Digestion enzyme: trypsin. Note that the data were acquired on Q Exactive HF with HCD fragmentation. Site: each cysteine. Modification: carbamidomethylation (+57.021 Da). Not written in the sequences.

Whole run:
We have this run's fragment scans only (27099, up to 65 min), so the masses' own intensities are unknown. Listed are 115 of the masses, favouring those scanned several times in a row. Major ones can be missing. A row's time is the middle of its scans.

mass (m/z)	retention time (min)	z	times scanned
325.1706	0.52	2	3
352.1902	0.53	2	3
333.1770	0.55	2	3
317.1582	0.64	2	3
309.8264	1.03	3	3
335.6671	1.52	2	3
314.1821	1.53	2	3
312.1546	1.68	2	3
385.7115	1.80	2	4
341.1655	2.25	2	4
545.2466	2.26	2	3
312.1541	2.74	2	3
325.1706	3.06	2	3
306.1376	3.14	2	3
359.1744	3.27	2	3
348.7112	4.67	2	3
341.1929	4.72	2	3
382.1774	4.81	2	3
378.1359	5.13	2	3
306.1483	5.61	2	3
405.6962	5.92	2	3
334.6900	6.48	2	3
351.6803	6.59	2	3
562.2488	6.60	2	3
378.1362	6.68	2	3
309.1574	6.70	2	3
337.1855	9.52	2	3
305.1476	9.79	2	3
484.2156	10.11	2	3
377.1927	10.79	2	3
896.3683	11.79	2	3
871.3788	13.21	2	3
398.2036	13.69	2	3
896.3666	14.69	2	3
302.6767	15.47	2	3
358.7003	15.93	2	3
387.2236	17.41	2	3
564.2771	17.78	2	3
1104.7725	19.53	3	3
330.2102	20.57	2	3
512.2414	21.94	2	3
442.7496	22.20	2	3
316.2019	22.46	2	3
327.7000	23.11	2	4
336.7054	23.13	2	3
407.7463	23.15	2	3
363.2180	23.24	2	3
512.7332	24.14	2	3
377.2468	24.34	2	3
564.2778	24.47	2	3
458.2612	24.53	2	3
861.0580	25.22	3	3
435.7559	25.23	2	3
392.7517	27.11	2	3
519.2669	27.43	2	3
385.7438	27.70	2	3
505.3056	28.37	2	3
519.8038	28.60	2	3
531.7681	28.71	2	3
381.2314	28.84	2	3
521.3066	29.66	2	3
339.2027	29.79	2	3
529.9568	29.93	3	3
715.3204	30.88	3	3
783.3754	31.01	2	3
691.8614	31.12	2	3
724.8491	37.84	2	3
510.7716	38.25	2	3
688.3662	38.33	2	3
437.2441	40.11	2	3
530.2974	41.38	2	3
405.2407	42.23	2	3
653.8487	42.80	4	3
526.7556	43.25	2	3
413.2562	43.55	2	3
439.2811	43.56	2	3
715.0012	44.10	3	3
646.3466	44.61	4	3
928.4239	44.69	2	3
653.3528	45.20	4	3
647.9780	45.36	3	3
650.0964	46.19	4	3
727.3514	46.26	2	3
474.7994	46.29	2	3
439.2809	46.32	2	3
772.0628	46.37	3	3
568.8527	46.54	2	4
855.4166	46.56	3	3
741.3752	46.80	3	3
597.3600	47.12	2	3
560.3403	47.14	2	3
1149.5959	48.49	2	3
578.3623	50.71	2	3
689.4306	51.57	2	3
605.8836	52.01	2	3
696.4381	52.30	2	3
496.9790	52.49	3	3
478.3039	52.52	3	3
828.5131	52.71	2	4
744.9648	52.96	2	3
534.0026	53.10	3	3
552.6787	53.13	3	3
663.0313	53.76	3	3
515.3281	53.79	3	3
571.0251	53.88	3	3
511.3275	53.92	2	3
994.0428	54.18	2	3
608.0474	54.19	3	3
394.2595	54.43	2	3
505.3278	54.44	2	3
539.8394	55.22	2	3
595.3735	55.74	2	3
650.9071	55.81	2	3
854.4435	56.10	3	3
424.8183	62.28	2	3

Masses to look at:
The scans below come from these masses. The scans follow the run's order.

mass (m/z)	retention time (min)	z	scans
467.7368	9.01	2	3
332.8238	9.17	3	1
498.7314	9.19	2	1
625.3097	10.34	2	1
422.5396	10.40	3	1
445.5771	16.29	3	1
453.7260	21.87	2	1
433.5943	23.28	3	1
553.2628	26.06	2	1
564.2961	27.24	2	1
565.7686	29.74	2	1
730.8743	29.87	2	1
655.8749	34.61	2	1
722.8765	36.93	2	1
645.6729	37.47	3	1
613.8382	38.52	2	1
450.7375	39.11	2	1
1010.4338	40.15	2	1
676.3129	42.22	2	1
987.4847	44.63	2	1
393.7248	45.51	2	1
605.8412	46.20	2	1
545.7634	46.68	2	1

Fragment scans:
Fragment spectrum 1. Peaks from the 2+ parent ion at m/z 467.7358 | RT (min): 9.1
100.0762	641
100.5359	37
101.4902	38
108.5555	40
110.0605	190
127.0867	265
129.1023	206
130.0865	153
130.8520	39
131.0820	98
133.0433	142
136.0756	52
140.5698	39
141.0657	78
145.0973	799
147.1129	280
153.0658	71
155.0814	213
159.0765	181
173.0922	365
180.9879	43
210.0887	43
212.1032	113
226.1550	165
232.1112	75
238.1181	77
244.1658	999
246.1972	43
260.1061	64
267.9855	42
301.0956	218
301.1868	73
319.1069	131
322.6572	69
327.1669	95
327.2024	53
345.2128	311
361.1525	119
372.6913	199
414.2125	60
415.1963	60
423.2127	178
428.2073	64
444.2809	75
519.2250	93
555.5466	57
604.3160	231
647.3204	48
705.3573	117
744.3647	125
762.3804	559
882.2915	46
Fragment annotation:
147.1129	y1 +K
244.1658	y2 +P
345.2128	y3 +T
444.2809	y4 +V
604.3160	y5 +C
705.3573	y6 +T
762.3804	y7 +G
173.0922	b2 +AT
129.1023	y1-H2O
130.0865	y1-NH3
226.1550	y2-H2O
327.2024	y3-H2O
744.3647	y7-H2O
372.6913	y7-H2O++
423.2127	y8-H2O++
155.0814	b2-H2O
212.1032	b3-H2O
145.0973	a2
131.0820	internal-TG-CO
141.0657	internal-TG-H2O
159.0765	internal-TG
232.1112	internal-CV-CO
260.1061	internal-CV
301.0956	internal-GTC-H2O
319.1069	internal-GTC
361.1525	internal-TCV
133.0433	immonium C(cam)
Putative IDs:
1) ATGTCVTPK (confidence 99%)

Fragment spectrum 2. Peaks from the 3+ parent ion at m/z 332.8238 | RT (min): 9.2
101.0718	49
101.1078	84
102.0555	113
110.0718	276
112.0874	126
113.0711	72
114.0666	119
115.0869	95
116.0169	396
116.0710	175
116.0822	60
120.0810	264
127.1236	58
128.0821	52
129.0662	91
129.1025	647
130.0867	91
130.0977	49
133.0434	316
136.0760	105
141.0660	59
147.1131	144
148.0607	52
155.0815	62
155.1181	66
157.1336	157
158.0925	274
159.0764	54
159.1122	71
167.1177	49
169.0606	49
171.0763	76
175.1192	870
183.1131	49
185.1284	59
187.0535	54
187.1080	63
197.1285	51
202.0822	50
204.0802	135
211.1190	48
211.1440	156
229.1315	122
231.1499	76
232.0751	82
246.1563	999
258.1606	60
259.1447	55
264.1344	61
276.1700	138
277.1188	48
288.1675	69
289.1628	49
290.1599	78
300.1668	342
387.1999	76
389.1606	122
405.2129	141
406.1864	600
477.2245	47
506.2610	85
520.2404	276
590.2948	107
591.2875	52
Fragment annotation:
175.1192	y1 +R
246.1563	y2 +A
406.1864	y3 +C
477.2245	y4 +A
276.1700	b2 +KF
405.2129	b3 +E
520.2404	b4 +D
158.0925	y1-NH3
229.1315	y2-NH3
389.1606	y3-NH3
258.1606	b2-H2O
259.1447	b2-NH3
387.1999	b3-H2O
101.1078	a1
204.0802	internal-AC-CO
232.0751	internal-AC
277.1188	internal-FE
102.0555	immonium E
112.0874	immonium R-NH3
120.0810	immonium F
133.0434	immonium C(cam)
Putative IDs:
1) KFEDACAR (confidence 99%)

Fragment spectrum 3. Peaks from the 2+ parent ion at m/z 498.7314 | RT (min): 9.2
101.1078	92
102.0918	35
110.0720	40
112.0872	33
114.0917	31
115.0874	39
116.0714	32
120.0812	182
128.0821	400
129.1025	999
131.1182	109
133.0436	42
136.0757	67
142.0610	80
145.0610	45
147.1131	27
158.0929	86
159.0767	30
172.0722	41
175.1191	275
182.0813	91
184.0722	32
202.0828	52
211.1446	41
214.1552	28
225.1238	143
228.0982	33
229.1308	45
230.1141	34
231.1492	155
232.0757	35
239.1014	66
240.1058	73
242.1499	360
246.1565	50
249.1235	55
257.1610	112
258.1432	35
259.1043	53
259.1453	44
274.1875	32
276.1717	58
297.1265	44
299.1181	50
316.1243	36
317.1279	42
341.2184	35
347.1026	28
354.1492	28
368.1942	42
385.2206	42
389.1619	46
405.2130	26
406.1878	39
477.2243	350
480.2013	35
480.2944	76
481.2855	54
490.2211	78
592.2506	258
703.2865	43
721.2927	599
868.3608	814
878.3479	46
The same neutral mass as scan 2, at another charge and at about the same time. Recurring here: scan 2's b2, b3, y1, y2, y3 and y4.
Fragment annotation:
175.1191	y1 +R
246.1565	y2 +A
406.1878	y3 +C
477.2243	y4 +A
592.2506	y5 +D
721.2927	y6 +E
868.3608	y7 +F
276.1717	b2 +KF
405.2130	b3 +E
158.0929	y1-NH3
229.1308	y2-NH3
389.1619	y3-NH3
703.2865	y6-H2O
259.1453	b2-NH3
101.1078	a1
490.2211	prec-NH3++
232.0757	internal-AC
347.1026	internal-DAC
112.0872	immonium R-NH3
120.0812	immonium F
133.0436	immonium C(cam)
Putative IDs:
1) KFEDACAR (confidence 99%)

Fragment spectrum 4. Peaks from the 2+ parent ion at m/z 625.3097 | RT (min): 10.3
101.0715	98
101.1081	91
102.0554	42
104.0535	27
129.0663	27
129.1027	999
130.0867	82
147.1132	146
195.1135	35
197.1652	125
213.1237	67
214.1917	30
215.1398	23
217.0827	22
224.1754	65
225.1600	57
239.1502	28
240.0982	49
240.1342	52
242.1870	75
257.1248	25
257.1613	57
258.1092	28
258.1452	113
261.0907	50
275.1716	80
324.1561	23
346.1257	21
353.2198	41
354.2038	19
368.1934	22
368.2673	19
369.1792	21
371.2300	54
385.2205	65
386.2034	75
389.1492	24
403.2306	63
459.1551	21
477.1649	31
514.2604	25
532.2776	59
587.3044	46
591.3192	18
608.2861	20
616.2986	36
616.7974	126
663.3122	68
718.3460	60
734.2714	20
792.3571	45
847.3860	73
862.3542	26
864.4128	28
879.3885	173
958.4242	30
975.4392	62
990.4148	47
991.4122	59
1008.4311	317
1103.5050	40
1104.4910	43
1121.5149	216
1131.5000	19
Fragment annotation:
147.1132	y1 +K
275.1716	y2 +Q
403.2306	y3 +Q
532.2776	y4 +E
663.3122	y5 +M
792.3571	y6 +E
879.3885	y7 +S
1008.4311	y8 +E
1121.5149	y9 +L
242.1870	b2 +KL
371.2300	b3 +E
587.3044	b5 +SE
718.3460	b6 +M
847.3860	b7 +E
975.4392	b8 +Q
1103.5050	b9 +Q
129.1027	y1-H2O
130.0867	y1-NH3
257.1613	y2-H2O
258.1452	y2-NH3
385.2205	y3-H2O
386.2034	y3-NH3
514.2604	y4-H2O
862.3542	y7-NH3
990.4148	y8-H2O
991.4122	y8-NH3
1104.4910	y9-NH3
224.1754	b2-H2O
225.1600	b2-NH3
353.2198	b3-H2O
354.2038	b3-NH3
958.4242	b8-NH3
101.1081	a1
214.1917	a2
616.2986	prec-H2O++
616.7974	prec-NH3++
217.0827	internal-ES
240.0982	internal-EQ-H2O
257.1248	internal-QQ
258.1092	internal-EQ
261.0907	internal-EM
346.1257	internal-ESE
389.1492	internal-MEQ
477.1649	internal-ESEM
101.0715	immonium Q
102.0554	immonium E
104.0535	immonium M
Putative IDs:
1) KLESEMEQQK (confidence 99%)

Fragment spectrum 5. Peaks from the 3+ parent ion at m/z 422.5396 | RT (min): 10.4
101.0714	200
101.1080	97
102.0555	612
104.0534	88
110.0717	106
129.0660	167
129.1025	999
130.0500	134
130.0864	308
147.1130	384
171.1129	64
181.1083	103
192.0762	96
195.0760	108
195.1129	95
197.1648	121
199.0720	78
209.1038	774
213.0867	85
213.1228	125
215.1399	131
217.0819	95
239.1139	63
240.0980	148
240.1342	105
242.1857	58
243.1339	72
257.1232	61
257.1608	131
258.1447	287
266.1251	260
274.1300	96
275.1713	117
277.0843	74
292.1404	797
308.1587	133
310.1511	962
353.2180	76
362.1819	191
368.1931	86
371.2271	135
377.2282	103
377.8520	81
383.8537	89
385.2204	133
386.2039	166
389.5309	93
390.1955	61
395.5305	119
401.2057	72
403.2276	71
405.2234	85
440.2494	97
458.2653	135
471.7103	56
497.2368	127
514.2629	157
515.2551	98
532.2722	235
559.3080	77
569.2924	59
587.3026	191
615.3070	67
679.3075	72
Relative to scan 4, the neutral mass is about 15.99 Da heavier. The peaks in common include scan 4's b2, b3, b5, y1, y2, y3 and y4. Moved by the same mass: that scan's y5 to 679.3075.
Fragment annotation:
147.1130	y1 +K
275.1713	y2 +Q
403.2276	y3 +Q
532.2722	y4 +E
679.3075	y5 +M(ox)
242.1857	b2 +KL
371.2271	b3 +E
458.2653	b4 +S
587.3026	b5 +E
129.1025	y1-H2O
130.0864	y1-NH3
257.1608	y2-H2O
258.1447	y2-NH3
385.2204	y3-H2O
386.2039	y3-NH3
514.2629	y4-H2O
615.3070	y5-CH4SO
353.2180	b3-H2O
440.2494	b4-H2O
569.2924	b5-H2O
101.1080	a1
559.3080	a5
401.2057	prec-CH4SO+++
101.0714	immonium Q
102.0555	immonium E
104.0534	immonium M
Putative IDs:
1) KLESEM(ox)EQQK (confidence 99%)

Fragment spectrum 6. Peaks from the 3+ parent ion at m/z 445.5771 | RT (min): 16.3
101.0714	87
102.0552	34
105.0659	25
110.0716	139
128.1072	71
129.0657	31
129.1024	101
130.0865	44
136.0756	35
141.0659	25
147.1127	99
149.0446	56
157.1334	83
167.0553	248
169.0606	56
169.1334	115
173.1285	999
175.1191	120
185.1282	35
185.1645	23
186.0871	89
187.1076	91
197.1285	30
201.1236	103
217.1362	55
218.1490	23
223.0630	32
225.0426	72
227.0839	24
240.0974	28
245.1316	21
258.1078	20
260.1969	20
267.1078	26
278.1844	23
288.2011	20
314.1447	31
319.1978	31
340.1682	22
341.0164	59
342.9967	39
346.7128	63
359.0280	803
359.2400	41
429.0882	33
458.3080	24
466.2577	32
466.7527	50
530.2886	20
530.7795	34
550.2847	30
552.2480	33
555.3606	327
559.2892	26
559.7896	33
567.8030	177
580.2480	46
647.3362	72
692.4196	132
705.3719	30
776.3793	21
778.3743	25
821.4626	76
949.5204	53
Fragment annotation:
175.1191	y1 +R
288.2011	y2 +I
359.2400	y3 +A
458.3080	y4 +V
555.3606	y5 +P
278.1844	y5++
692.4196	y6 +H
346.7128	y6++
821.4626	y7 +E
949.5204	y8 +Q
567.8030	y10++ +GQ
201.1236	b2 +SI
466.2577	y8-H2O++
466.7527	y8-NH3++
530.2886	y9-H2O++
530.7795	y9-NH3++
559.2892	y10-NH3++
173.1285	a2
157.1334	internal-AI-CO
169.1334	internal-PV-CO
185.1282	internal-AI
186.0871	internal-GQ
197.1285	internal-PV
240.0974	internal-QE-H2O
258.1078	internal-QE
267.1078	internal-EH
314.1447	internal-GQQ
101.0714	immonium Q
102.0552	immonium E
110.0716	immonium H
559.7896	y10-NH3++ isotope
Putative IDs:
1) SIGQQEHPVAIR (confidence 99%)

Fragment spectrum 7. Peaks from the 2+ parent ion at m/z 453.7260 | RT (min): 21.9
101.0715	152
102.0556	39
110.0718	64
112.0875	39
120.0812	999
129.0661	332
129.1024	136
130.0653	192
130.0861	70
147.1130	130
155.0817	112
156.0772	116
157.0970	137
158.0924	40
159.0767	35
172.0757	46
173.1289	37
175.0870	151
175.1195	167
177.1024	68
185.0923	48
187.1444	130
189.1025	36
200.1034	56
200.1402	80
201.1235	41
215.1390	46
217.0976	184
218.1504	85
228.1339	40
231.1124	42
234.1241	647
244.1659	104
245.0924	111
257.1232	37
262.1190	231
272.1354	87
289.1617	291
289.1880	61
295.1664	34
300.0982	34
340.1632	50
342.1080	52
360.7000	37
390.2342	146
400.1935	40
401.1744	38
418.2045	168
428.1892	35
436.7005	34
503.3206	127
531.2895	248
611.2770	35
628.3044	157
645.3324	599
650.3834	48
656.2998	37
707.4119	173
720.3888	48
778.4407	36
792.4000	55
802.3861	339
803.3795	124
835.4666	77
Fragment annotation:
175.1195	y1 +R
289.1617	y2 +N
418.2045	y3 +E
531.2895	y4 +L
645.3324	y5 +N
792.4000	y6 +F
262.1190	b2 +NF
158.0924	y1-NH3
272.1354	y2-NH3
400.1935	y3-H2O
401.1744	y3-NH3
628.3044	y5-NH3
245.0924	b2-NH3
234.1241	a2
200.1402	internal-NL-CO
228.1339	internal-NL
102.0556	immonium E
112.0875	immonium R-NH3
120.0812	immonium F
Putative IDs:
1) NFNLENR (confidence 99%)

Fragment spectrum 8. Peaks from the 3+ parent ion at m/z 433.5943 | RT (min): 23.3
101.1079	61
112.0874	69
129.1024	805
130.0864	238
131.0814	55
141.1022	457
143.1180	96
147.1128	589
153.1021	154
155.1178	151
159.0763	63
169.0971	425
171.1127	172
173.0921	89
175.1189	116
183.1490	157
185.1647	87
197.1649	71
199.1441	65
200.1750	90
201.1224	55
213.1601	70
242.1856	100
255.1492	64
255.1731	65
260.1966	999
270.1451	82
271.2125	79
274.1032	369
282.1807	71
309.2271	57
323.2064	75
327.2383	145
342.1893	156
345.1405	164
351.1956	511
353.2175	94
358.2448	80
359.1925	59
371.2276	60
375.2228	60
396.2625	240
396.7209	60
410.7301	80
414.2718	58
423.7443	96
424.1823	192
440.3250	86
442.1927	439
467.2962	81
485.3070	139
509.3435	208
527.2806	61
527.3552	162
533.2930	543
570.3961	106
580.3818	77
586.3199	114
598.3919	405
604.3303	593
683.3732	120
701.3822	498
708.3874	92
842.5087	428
Fragment annotation:
147.1128	y1 +K
260.1966	y2 +L
375.2228	y3 +D
533.2930	y5 +TG
604.3303	y6 +A
701.3822	y7 +P
351.1956	y7++
327.2383	b3 +KVV
440.3250	b4 +I
527.3552	b5 +S
598.3919	b6 +A
129.1024	y1-H2O
130.0864	y1-NH3
242.1856	y2-H2O
586.3199	y6-H2O
683.3732	y7-H2O
342.1893	y7-H2O++
309.2271	b3-H2O
155.1178	b3-H2O++
509.3435	b5-H2O
255.1731	b5-H2O++
580.3818	b6-H2O
101.1079	a1
200.1750	a2
570.3961	a6
131.0814	internal-SA-CO
141.1022	internal-AP-CO
159.0763	internal-SA
169.0971	internal-AP
173.0921	internal-AT
185.1647	internal-VI-CO
199.1441	internal-VV
201.1224	internal-IS
213.1601	internal-VI
270.1451	internal-PAT
274.1032	internal-TGD
345.1405	internal-ATGD
371.2276	internal-VISA
442.1927	internal-PATGD
Putative IDs:
1) KVVISAPATGDLK (confidence 99%)

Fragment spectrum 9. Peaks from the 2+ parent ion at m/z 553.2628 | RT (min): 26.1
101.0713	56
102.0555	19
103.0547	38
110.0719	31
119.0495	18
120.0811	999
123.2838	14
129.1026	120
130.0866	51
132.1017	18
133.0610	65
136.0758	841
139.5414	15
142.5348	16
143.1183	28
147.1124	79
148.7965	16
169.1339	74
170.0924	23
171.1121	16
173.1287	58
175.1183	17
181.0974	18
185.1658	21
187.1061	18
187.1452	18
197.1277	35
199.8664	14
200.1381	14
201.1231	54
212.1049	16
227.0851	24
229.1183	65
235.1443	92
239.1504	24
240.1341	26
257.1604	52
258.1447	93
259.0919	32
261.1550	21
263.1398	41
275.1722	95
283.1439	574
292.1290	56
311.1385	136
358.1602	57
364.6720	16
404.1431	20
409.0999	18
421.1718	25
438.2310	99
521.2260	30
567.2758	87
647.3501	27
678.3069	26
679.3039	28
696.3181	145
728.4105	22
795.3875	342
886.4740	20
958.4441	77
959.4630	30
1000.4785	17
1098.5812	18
Fragment annotation:
147.1124	y1 +K
275.1722	y2 +Q
438.2310	y3 +Y
567.2758	y4 +E
696.3181	y5 +E
795.3875	y6 +V
958.4441	y7 +Y
311.1385	b2 +FY
129.1026	y1-H2O
130.0866	y1-NH3
257.1604	y2-H2O
258.1447	y2-NH3
678.3069	y5-H2O
283.1439	a2
201.1231	internal-VE-CO
229.1183	internal-VE
235.1443	internal-YV-CO
259.0919	internal-EE
263.1398	internal-YV
292.1290	internal-YQ
358.1602	internal-VEE
421.1718	internal-EYQ
521.2260	internal-YVEE
101.0713	immonium Q
102.0555	immonium E
120.0811	immonium F
136.0758	immonium Y
Putative IDs:
1) FYVEEYQK (confidence 99%)

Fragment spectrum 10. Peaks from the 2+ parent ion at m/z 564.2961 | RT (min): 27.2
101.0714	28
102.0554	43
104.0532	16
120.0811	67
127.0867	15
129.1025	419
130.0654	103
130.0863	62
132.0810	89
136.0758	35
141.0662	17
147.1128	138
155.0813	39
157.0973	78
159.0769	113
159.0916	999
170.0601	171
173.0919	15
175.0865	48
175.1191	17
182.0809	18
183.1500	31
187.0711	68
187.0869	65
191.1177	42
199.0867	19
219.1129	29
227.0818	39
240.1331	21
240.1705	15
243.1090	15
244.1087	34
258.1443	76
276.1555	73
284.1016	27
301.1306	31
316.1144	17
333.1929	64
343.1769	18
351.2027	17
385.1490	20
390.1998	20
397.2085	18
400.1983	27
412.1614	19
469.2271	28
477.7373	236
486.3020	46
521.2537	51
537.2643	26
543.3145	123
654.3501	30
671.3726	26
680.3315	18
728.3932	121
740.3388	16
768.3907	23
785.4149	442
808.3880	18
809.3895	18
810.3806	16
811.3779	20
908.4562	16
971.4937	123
Fragment annotation:
147.1128	y1 +K
276.1555	y2 +E
543.3145	y5 +GPI
671.3726	y6 +Q
728.3932	y7 +G
785.4149	y8 +G
971.4937	y9 +W
157.0973	b2 +GV
343.1769	b3 +W
400.1983	b4 +G
130.0863	y1-NH3
258.1443	y2-H2O
654.3501	y6-NH3
768.3907	y8-NH3
477.7373	y9-NH3++
129.1025	a2
127.0867	internal-GP-CO
155.0813	internal-GP
243.1090	internal-GGQ
244.1087	internal-WG
301.1306	internal-WGG
397.2085	internal-GPIE
101.0714	immonium Q
102.0554	immonium E
159.0916	immonium W
Putative IDs:
1) GVWGGQGPIEK (confidence 99%)

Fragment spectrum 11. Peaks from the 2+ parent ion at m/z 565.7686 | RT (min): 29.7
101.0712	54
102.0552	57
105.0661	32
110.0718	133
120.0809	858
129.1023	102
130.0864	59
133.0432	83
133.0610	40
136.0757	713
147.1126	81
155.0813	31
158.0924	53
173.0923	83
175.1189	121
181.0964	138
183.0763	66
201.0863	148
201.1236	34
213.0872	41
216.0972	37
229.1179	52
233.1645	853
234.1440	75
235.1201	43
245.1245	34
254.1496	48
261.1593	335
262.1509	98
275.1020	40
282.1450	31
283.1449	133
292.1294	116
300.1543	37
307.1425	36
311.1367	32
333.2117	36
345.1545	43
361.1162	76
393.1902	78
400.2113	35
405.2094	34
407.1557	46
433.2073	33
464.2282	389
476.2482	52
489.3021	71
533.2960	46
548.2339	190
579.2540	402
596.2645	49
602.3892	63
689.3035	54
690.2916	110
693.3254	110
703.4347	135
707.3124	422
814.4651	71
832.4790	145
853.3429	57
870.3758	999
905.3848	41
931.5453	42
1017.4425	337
Fragment annotation:
175.1189	y1 +R
262.1509	y2 +S
393.1902	y3 +M
464.2282	y4 +A
579.2540	y5 +D
707.3124	y6 +Q
870.3758	y7 +Y
1017.4425	y8 +F
261.1593	b2 +IF
158.0924	y1-NH3
245.1245	y2-NH3
689.3035	y6-H2O
690.2916	y6-NH3
345.1545	y6-H2O++
853.3429	y7-NH3
233.1645	a2
283.1449	internal-FY-CO
292.1294	internal-YQ
311.1367	internal-FY
407.1557	internal-YQD
101.0712	immonium Q
120.0809	immonium F
136.0757	immonium Y
Putative IDs:
1) IFYQDAMSR (confidence 99%)
Likely interfering peptide: EAVETLTQLK/2 at m/z 566.32, with y1 147.1126, b2 201.0863, b3 300.1543, y4 489.3021, y5 602.3892, y6 703.4347, y7 832.4790, y8 931.5453

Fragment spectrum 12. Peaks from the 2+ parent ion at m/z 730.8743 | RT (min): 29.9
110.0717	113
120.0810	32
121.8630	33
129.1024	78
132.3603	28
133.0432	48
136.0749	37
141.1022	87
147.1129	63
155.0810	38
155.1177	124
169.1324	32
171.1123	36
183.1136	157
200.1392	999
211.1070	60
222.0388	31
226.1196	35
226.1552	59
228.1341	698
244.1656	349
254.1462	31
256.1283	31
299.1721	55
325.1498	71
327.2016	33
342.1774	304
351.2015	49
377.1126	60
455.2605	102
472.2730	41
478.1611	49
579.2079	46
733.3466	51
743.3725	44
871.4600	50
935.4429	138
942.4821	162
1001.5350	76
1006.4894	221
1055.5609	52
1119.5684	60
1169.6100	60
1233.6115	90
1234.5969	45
Fragment annotation:
147.1129	y1 +K
244.1656	y2 +P
472.2730	y4 +DI
733.3466	y6 +NM(ox)
935.4429	y8 +TT
1006.4894	y9 +A
1119.5684	y10 +L
1233.6115	y11 +N
228.1341	b2 +NI
342.1774	b3 +N
455.2605	b4 +L
129.1024	y1-H2O
226.1552	y2-H2O
942.4821	y9-CH4SO
1169.6100	y11-CH4SO
211.1070	b2-NH3
325.1498	b3-NH3
200.1392	a2
299.1721	internal-NLA
377.1126	internal-NM(ox)D
478.1611	internal-TNM(ox)D
Putative IDs:
1) NINLATTNM(ox)DIPK (confidence 99%)

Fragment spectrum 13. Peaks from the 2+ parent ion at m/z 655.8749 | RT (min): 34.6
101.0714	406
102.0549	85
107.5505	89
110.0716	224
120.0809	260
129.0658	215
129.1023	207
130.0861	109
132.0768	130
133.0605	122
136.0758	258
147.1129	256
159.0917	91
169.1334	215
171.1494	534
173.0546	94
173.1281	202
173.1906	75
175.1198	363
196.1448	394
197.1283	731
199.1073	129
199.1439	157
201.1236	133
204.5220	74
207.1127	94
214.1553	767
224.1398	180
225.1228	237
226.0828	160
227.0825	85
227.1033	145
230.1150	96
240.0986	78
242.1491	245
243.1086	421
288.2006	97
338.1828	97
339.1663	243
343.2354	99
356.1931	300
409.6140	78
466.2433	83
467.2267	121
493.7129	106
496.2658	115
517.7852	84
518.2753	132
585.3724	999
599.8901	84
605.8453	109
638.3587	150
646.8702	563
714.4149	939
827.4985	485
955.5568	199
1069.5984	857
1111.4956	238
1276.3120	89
Fragment annotation:
175.1198	y1 +R
288.2006	y2 +I
585.3724	y5 +PSL
714.4149	y6 +E
827.4985	y7 +I
955.5568	y8 +Q
1069.5984	y9 +N
242.1491	b2 +QI
356.1931	b3 +N
224.1398	b2-H2O
225.1228	b2-NH3
338.1828	b3-H2O
339.1663	b3-NH3
466.2433	b4-H2O
467.2267	b4-NH3
101.0714	a1
214.1553	a2
646.8702	prec-H2O++
173.1281	internal-SL-CO
199.1073	internal-EP-CO
201.1236	internal-SL
227.1033	internal-EP
243.1086	internal-NQ
102.0549	immonium E
Putative IDs:
1) QINQIEPSLIR (confidence 99%)

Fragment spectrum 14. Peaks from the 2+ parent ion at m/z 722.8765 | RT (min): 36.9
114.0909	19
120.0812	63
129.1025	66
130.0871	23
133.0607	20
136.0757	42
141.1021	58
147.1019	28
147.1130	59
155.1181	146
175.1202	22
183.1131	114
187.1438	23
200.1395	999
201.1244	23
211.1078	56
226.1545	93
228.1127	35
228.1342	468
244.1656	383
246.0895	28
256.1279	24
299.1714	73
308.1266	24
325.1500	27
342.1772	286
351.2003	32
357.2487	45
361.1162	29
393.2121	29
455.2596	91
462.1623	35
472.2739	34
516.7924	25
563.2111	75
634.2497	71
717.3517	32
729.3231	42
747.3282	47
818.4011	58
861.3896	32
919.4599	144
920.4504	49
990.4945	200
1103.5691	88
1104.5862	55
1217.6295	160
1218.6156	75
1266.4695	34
Relative to scan 12, the neutral mass is about 16.00 Da lighter. The peaks in common include that scan's b2, b3, b4, y1, y2 and y4. Shifted by that mass: that scan's y6 to 717.3517, y8 to 919.4599, y9 to 990.4945, y10 to 1103.5691, y11 to 1217.6295.
Fragment annotation:
147.1130	y1 +K
244.1656	y2 +P
357.2487	y3 +I
472.2739	y4 +D
717.3517	y6 +NM
818.4011	y7 +T
919.4599	y8 +T
990.4945	y9 +A
1103.5691	y10 +L
1217.6295	y11 +N
228.1342	b2 +NI
342.1772	b3 +N
455.2596	b4 +L
129.1025	y1-H2O
130.0871	y1-NH3
226.1545	y2-H2O
211.1078	b2-NH3
325.1500	b3-NH3
200.1395	a2
246.0895	internal-NM
299.1714	internal-NLA
361.1162	internal-NMD
462.1623	internal-TNMD
Putative IDs:
1) NINLATTNMDIPK (confidence 99%)

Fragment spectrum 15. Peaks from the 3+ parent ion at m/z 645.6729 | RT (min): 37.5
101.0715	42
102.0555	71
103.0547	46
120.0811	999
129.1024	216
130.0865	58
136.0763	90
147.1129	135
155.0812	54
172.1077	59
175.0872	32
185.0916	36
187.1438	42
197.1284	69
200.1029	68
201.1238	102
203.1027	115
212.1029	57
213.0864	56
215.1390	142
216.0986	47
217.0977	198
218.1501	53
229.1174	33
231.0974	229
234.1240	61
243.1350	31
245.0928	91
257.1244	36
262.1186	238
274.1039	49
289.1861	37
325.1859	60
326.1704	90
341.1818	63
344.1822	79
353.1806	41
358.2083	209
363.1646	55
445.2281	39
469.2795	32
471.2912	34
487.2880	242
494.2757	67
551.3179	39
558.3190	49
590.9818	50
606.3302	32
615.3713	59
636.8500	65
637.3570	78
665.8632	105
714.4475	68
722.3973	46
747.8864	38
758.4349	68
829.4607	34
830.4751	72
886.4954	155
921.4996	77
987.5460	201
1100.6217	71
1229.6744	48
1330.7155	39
Fragment annotation:
147.1129	y1 +K
218.1501	y2 +A
289.1861	y3 +A
487.2880	y5 +PT
615.3713	y6 +K
714.4475	y7 +V
886.4954	y9 +GD
987.5460	y10 +T
494.2757	y10++
1100.6217	y11 +L
1229.6744	y12 +E
1330.7155	y13 +T
665.8632	y13++
722.3973	y14++ +L
262.1186	b2 +FN
363.1646	b3 +T
129.1024	y1-H2O
130.0865	y1-NH3
201.1238	y2-NH3
469.2795	y5-H2O
606.3302	y12-H2O++
245.0928	b2-NH3
234.1240	a2
187.1438	internal-LT-CO
197.1284	internal-LT-H2O
203.1027	internal-TE-CO
213.0864	internal-TE-H2O
215.1390	internal-LT
216.0986	internal-NT
231.0974	internal-TE
243.1350	internal-EL
274.1039	internal-TGD
326.1704	internal-TEL-H2O
341.1818	internal-PTAA
344.1822	internal-TEL
445.2281	internal-TELT
102.0555	immonium E
120.0811	immonium F
Putative IDs:
1) FNTELTELTGDVKPTAAK (confidence 99%)

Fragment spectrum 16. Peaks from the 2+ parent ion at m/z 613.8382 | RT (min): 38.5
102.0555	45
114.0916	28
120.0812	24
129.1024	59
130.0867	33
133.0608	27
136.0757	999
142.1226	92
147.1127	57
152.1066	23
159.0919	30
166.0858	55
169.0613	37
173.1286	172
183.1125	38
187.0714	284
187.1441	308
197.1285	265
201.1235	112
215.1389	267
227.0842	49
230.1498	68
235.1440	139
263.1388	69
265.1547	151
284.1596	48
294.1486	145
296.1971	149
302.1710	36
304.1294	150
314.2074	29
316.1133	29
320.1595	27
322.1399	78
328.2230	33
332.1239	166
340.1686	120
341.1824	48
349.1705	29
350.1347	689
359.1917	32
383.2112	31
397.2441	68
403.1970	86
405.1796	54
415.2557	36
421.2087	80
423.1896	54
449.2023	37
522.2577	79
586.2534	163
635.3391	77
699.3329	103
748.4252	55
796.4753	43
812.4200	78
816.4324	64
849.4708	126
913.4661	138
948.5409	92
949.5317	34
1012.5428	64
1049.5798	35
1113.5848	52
Fragment annotation:
147.1127	y1 +K
294.1486	y2 +M(ox)
423.1896	y3 +E
586.2534	y4 +Y
699.3329	y5 +I
812.4200	y6 +L
913.4661	y7 +T
1012.5428	y8 +V
1113.5848	y9 +T
215.1389	b2 +IT
314.2074	b3 +V
415.2557	b4 +T
129.1024	y1-H2O
130.0867	y1-NH3
230.1498	y2-CH4SO
359.1917	y3-CH4SO
405.1796	y3-H2O
522.2577	y4-CH4SO
635.3391	y5-CH4SO
748.4252	y6-CH4SO
849.4708	y7-CH4SO
948.5409	y8-CH4SO
1049.5798	y9-CH4SO
197.1285	b2-H2O
296.1971	b3-H2O
397.2441	b4-H2O
187.1441	a2
173.1286	internal-TV-CO
183.1125	internal-TV-H2O
201.1235	internal-TV
284.1596	internal-TVT-H2O
302.1710	internal-TVT
328.2230	internal-TLI
102.0555	immonium E
136.0757	immonium Y
Putative IDs:
1) ITVTLIYEM(ox)K (confidence 99%)

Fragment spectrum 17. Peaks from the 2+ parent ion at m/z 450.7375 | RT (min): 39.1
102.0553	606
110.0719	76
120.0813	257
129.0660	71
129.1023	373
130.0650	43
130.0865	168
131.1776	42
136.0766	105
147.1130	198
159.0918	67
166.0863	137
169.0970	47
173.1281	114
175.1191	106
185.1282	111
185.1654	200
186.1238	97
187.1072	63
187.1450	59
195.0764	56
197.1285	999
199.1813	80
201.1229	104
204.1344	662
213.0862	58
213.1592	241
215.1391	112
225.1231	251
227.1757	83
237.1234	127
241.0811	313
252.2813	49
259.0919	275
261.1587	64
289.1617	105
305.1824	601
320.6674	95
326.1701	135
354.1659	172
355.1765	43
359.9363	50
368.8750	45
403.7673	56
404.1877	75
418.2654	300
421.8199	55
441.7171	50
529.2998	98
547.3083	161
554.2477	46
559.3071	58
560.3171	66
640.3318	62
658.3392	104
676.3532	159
Fragment annotation:
147.1130	y1 +K
204.1344	y2 +G
305.1824	y3 +T
418.2654	y4 +L
547.3083	y5 +E
676.3532	y6 +E
225.1231	b2 +(pyro)-QL
354.1659	b3 +E
129.1023	y1-H2O
130.0865	y1-NH3
186.1238	y2-H2O
187.1072	y2-NH3
201.1229	y4-NH3++
529.2998	y5-H2O
658.3392	y6-H2O
197.1285	a2
326.1701	a3
187.1450	internal-LT-CO
215.1391	internal-LT
241.0811	internal-EE-H2O
259.0919	internal-EE
102.0553	immonium E
Putative IDs:
1) (pyro)-QLEELTGK (confidence 99%)

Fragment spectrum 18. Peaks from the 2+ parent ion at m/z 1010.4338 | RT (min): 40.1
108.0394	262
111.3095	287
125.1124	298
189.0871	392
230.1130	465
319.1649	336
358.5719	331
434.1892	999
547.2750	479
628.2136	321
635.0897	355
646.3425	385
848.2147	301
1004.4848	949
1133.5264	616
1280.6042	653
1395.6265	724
Fragment annotation:
319.1649	y3 +GDK
434.1892	y4 +D
547.2750	y5 +I
646.3425	y6 +V
1004.4848	y10
1133.5264	y11 +E
1280.6042	y12 +F
1395.6265	y13 +D
189.0871	b2 +TS
Putative IDs:
1) TSTDGYDFEASEAVIDGDK (confidence 99%)

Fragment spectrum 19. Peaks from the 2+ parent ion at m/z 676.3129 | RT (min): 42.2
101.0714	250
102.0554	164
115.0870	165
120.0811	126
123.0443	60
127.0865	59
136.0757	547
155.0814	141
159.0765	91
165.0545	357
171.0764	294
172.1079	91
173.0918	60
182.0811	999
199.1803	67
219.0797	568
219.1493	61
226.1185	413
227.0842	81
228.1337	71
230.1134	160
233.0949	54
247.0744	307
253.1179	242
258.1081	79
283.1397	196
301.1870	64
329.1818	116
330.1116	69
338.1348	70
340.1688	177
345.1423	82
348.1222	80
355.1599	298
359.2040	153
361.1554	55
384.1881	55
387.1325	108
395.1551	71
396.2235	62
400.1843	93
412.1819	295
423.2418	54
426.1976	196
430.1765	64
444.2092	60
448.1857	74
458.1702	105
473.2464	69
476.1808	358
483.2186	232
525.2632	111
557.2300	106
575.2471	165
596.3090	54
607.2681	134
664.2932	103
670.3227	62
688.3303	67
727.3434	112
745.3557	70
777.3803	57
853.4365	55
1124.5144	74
Fragment annotation:
182.0811	y1 +Y
253.1179	y2 +A
607.2681	y5 +PQE
664.2932	y6 +G
777.3803	y7 +L
247.0744	b2 +DM
348.1222	b3 +T
476.1808	b5 +GA
575.2471	b6 +V
688.3303	b7 +L
745.3557	b8 +G
330.1116	b3-H2O
387.1325	b4-H2O
458.1702	b5-H2O
670.3227	b7-H2O
727.3434	b8-H2O
219.0797	a2
448.1857	a5
127.0865	internal-GP-CO
155.0814	internal-GP
159.0765	internal-TG
226.1185	internal-PQ
228.1337	internal-GAV
230.1134	internal-TGA
233.0949	internal-MT
258.1081	internal-QE
283.1397	internal-GPQ
329.1818	internal-TGAV
355.1599	internal-PQE
361.1554	internal-MTGA
396.2235	internal-LGPQ
412.1819	internal-GPQE
426.1976	internal-PQEA
101.0714	immonium Q
102.0554	immonium E
136.0757	immonium Y
Putative IDs:
1) DMTGAVLGPQEAY (confidence 99%)

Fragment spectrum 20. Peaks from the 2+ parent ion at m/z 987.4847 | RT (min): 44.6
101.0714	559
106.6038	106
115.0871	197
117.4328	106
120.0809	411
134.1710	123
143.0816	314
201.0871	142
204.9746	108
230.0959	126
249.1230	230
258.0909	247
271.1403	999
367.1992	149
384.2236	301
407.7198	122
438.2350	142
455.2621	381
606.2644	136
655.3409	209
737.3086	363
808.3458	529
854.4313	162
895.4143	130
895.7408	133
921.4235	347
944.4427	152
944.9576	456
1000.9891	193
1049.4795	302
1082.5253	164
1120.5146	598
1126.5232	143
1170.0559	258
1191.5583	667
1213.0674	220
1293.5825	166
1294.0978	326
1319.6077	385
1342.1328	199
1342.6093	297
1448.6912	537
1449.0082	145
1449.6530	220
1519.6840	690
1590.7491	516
Fragment annotation:
606.2644	y5
737.3086	y6 +M
808.3458	y7 +A
921.4235	y8 +I
1049.4795	y9 +Q
1120.5146	y10 +A
1191.5583	y11 +A
1319.6077	y12 +Q
1519.6840	y14 +AE
1590.7491	y15 +A
143.0816	b2 +AA
271.1403	b3 +Q
384.2236	b4 +I
455.2621	b5 +A
655.3409	b7 +AE
854.4313	b9 +QA
367.1992	b4-NH3
438.2350	b5-NH3
115.0871	a2
201.0871	internal-AE
101.0714	immonium Q
Putative IDs:
1) AAQIAAEQAAQIAMENGMR (confidence 99%)

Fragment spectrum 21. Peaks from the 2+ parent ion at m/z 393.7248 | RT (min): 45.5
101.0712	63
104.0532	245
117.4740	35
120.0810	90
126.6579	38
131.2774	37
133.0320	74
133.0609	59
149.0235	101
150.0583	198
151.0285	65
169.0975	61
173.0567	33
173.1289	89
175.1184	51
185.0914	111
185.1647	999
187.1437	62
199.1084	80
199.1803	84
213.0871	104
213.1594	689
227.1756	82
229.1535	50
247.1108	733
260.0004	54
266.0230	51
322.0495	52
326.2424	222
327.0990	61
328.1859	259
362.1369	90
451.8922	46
Fragment annotation:
150.0583	y1 +M
247.1108	y2 +P
362.1369	y3 +D
213.1594	b2 +VI
326.2424	b3 +L
185.1647	a2
185.0914	internal-DP-CO
199.1803	internal-IL-CO
213.0871	internal-DP
227.1756	internal-IL
328.1859	internal-LVD
104.0532	immonium M
Putative IDs:
1) VILVDPM (confidence 95%)

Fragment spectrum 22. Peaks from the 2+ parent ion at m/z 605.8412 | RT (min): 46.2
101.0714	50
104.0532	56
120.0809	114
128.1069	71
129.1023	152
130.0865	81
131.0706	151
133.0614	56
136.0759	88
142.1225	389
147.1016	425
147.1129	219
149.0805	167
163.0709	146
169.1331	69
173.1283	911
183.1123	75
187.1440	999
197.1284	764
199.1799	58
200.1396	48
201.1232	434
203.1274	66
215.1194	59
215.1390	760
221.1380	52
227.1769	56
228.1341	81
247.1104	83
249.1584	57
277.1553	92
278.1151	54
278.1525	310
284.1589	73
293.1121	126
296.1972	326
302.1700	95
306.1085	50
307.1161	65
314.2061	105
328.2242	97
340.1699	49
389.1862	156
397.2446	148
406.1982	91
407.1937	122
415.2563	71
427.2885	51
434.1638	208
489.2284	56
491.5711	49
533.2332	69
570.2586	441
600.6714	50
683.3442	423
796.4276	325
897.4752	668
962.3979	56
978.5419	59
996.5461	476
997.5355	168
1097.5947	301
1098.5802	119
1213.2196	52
Against scan 16, this peptide measures about 15.99 Da lighter. Recurring here: that scan's b2, b3, b4 and y1. Moved by the same mass: scan 16's y2 to 278.1525, y3 to 407.1937, y4 to 570.2586, y5 to 683.3442, y6 to 796.4276.
Fragment annotation:
147.1129	y1 +K
278.1525	y2 +M
407.1937	y3 +E
570.2586	y4 +Y
683.3442	y5 +I
796.4276	y6 +L
897.4752	y7 +T
996.5461	y8 +V
1097.5947	y9 +T
215.1390	b2 +IT
314.2061	b3 +V
415.2563	b4 +T
129.1023	y1-H2O
130.0865	y1-NH3
389.1862	y3-H2O
978.5419	y8-H2O
197.1284	b2-H2O
296.1972	b3-H2O
397.2446	b4-H2O
187.1440	a2
173.1283	internal-TV-CO
183.1123	internal-TV-H2O
199.1799	internal-LI-CO
201.1232	internal-TV
227.1769	internal-LI
249.1584	internal-IY-CO
277.1553	internal-IY
284.1589	internal-TVT-H2O
293.1121	internal-YE
302.1700	internal-TVT
328.2242	internal-TLI
406.1982	internal-IYE
427.2885	internal-VTLI
104.0532	immonium M
136.0759	immonium Y
Putative IDs:
1) ITVTLIYEMK (confidence 99%)

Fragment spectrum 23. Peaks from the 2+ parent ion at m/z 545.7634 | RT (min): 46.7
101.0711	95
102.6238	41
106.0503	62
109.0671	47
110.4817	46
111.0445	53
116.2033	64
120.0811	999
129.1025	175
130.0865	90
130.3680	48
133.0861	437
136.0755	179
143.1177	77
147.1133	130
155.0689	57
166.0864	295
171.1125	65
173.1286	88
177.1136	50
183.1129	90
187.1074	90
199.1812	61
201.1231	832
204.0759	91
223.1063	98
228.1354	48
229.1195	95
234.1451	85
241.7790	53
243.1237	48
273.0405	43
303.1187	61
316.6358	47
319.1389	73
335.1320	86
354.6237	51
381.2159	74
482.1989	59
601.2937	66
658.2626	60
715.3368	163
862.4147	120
Fragment annotation:
147.1133	y1 +K
234.1451	y2 +S
381.2159	y3 +F
601.2937	y5 +GY
715.3368	y6 +N
862.4147	y7 +F
229.1195	b2 +DL
129.1025	y1-H2O
130.0865	y1-NH3
201.1231	a2
319.1389	internal-FNG
120.0811	immonium F
136.0755	immonium Y
Putative IDs:
1) DLFNGYFSK (confidence 99%)

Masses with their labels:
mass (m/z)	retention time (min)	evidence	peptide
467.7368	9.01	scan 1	ATGTCVTPK
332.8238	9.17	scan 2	KFEDACAR
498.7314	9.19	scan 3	KFEDACAR
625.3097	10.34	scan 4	KLESEMEQQK
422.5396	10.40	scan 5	KLESEM(ox)EQQK
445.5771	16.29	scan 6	SIGQQEHPVAIR
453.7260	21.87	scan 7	NFNLENR
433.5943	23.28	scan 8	KVVISAPATGDLK
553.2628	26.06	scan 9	FYVEEYQK
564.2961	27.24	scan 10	GVWGGQGPIEK
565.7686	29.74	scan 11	IFYQDAMSR
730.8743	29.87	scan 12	NINLATTNM(ox)DIPK
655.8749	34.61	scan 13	QINQIEPSLIR
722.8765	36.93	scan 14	NINLATTNMDIPK
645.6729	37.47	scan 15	FNTELTELTGDVKPTAAK
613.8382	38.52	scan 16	ITVTLIYEM(ox)K
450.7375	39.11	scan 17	(pyro)-QLEELTGK
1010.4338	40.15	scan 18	TSTDGYDFEASEAVIDGDK
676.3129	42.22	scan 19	DMTGAVLGPQEAY
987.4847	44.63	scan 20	AAQIAAEQAAQIAMENGMR
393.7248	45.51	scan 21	VILVDPM
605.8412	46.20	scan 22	ITVTLIYEMK
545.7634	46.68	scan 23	DLFNGYFSK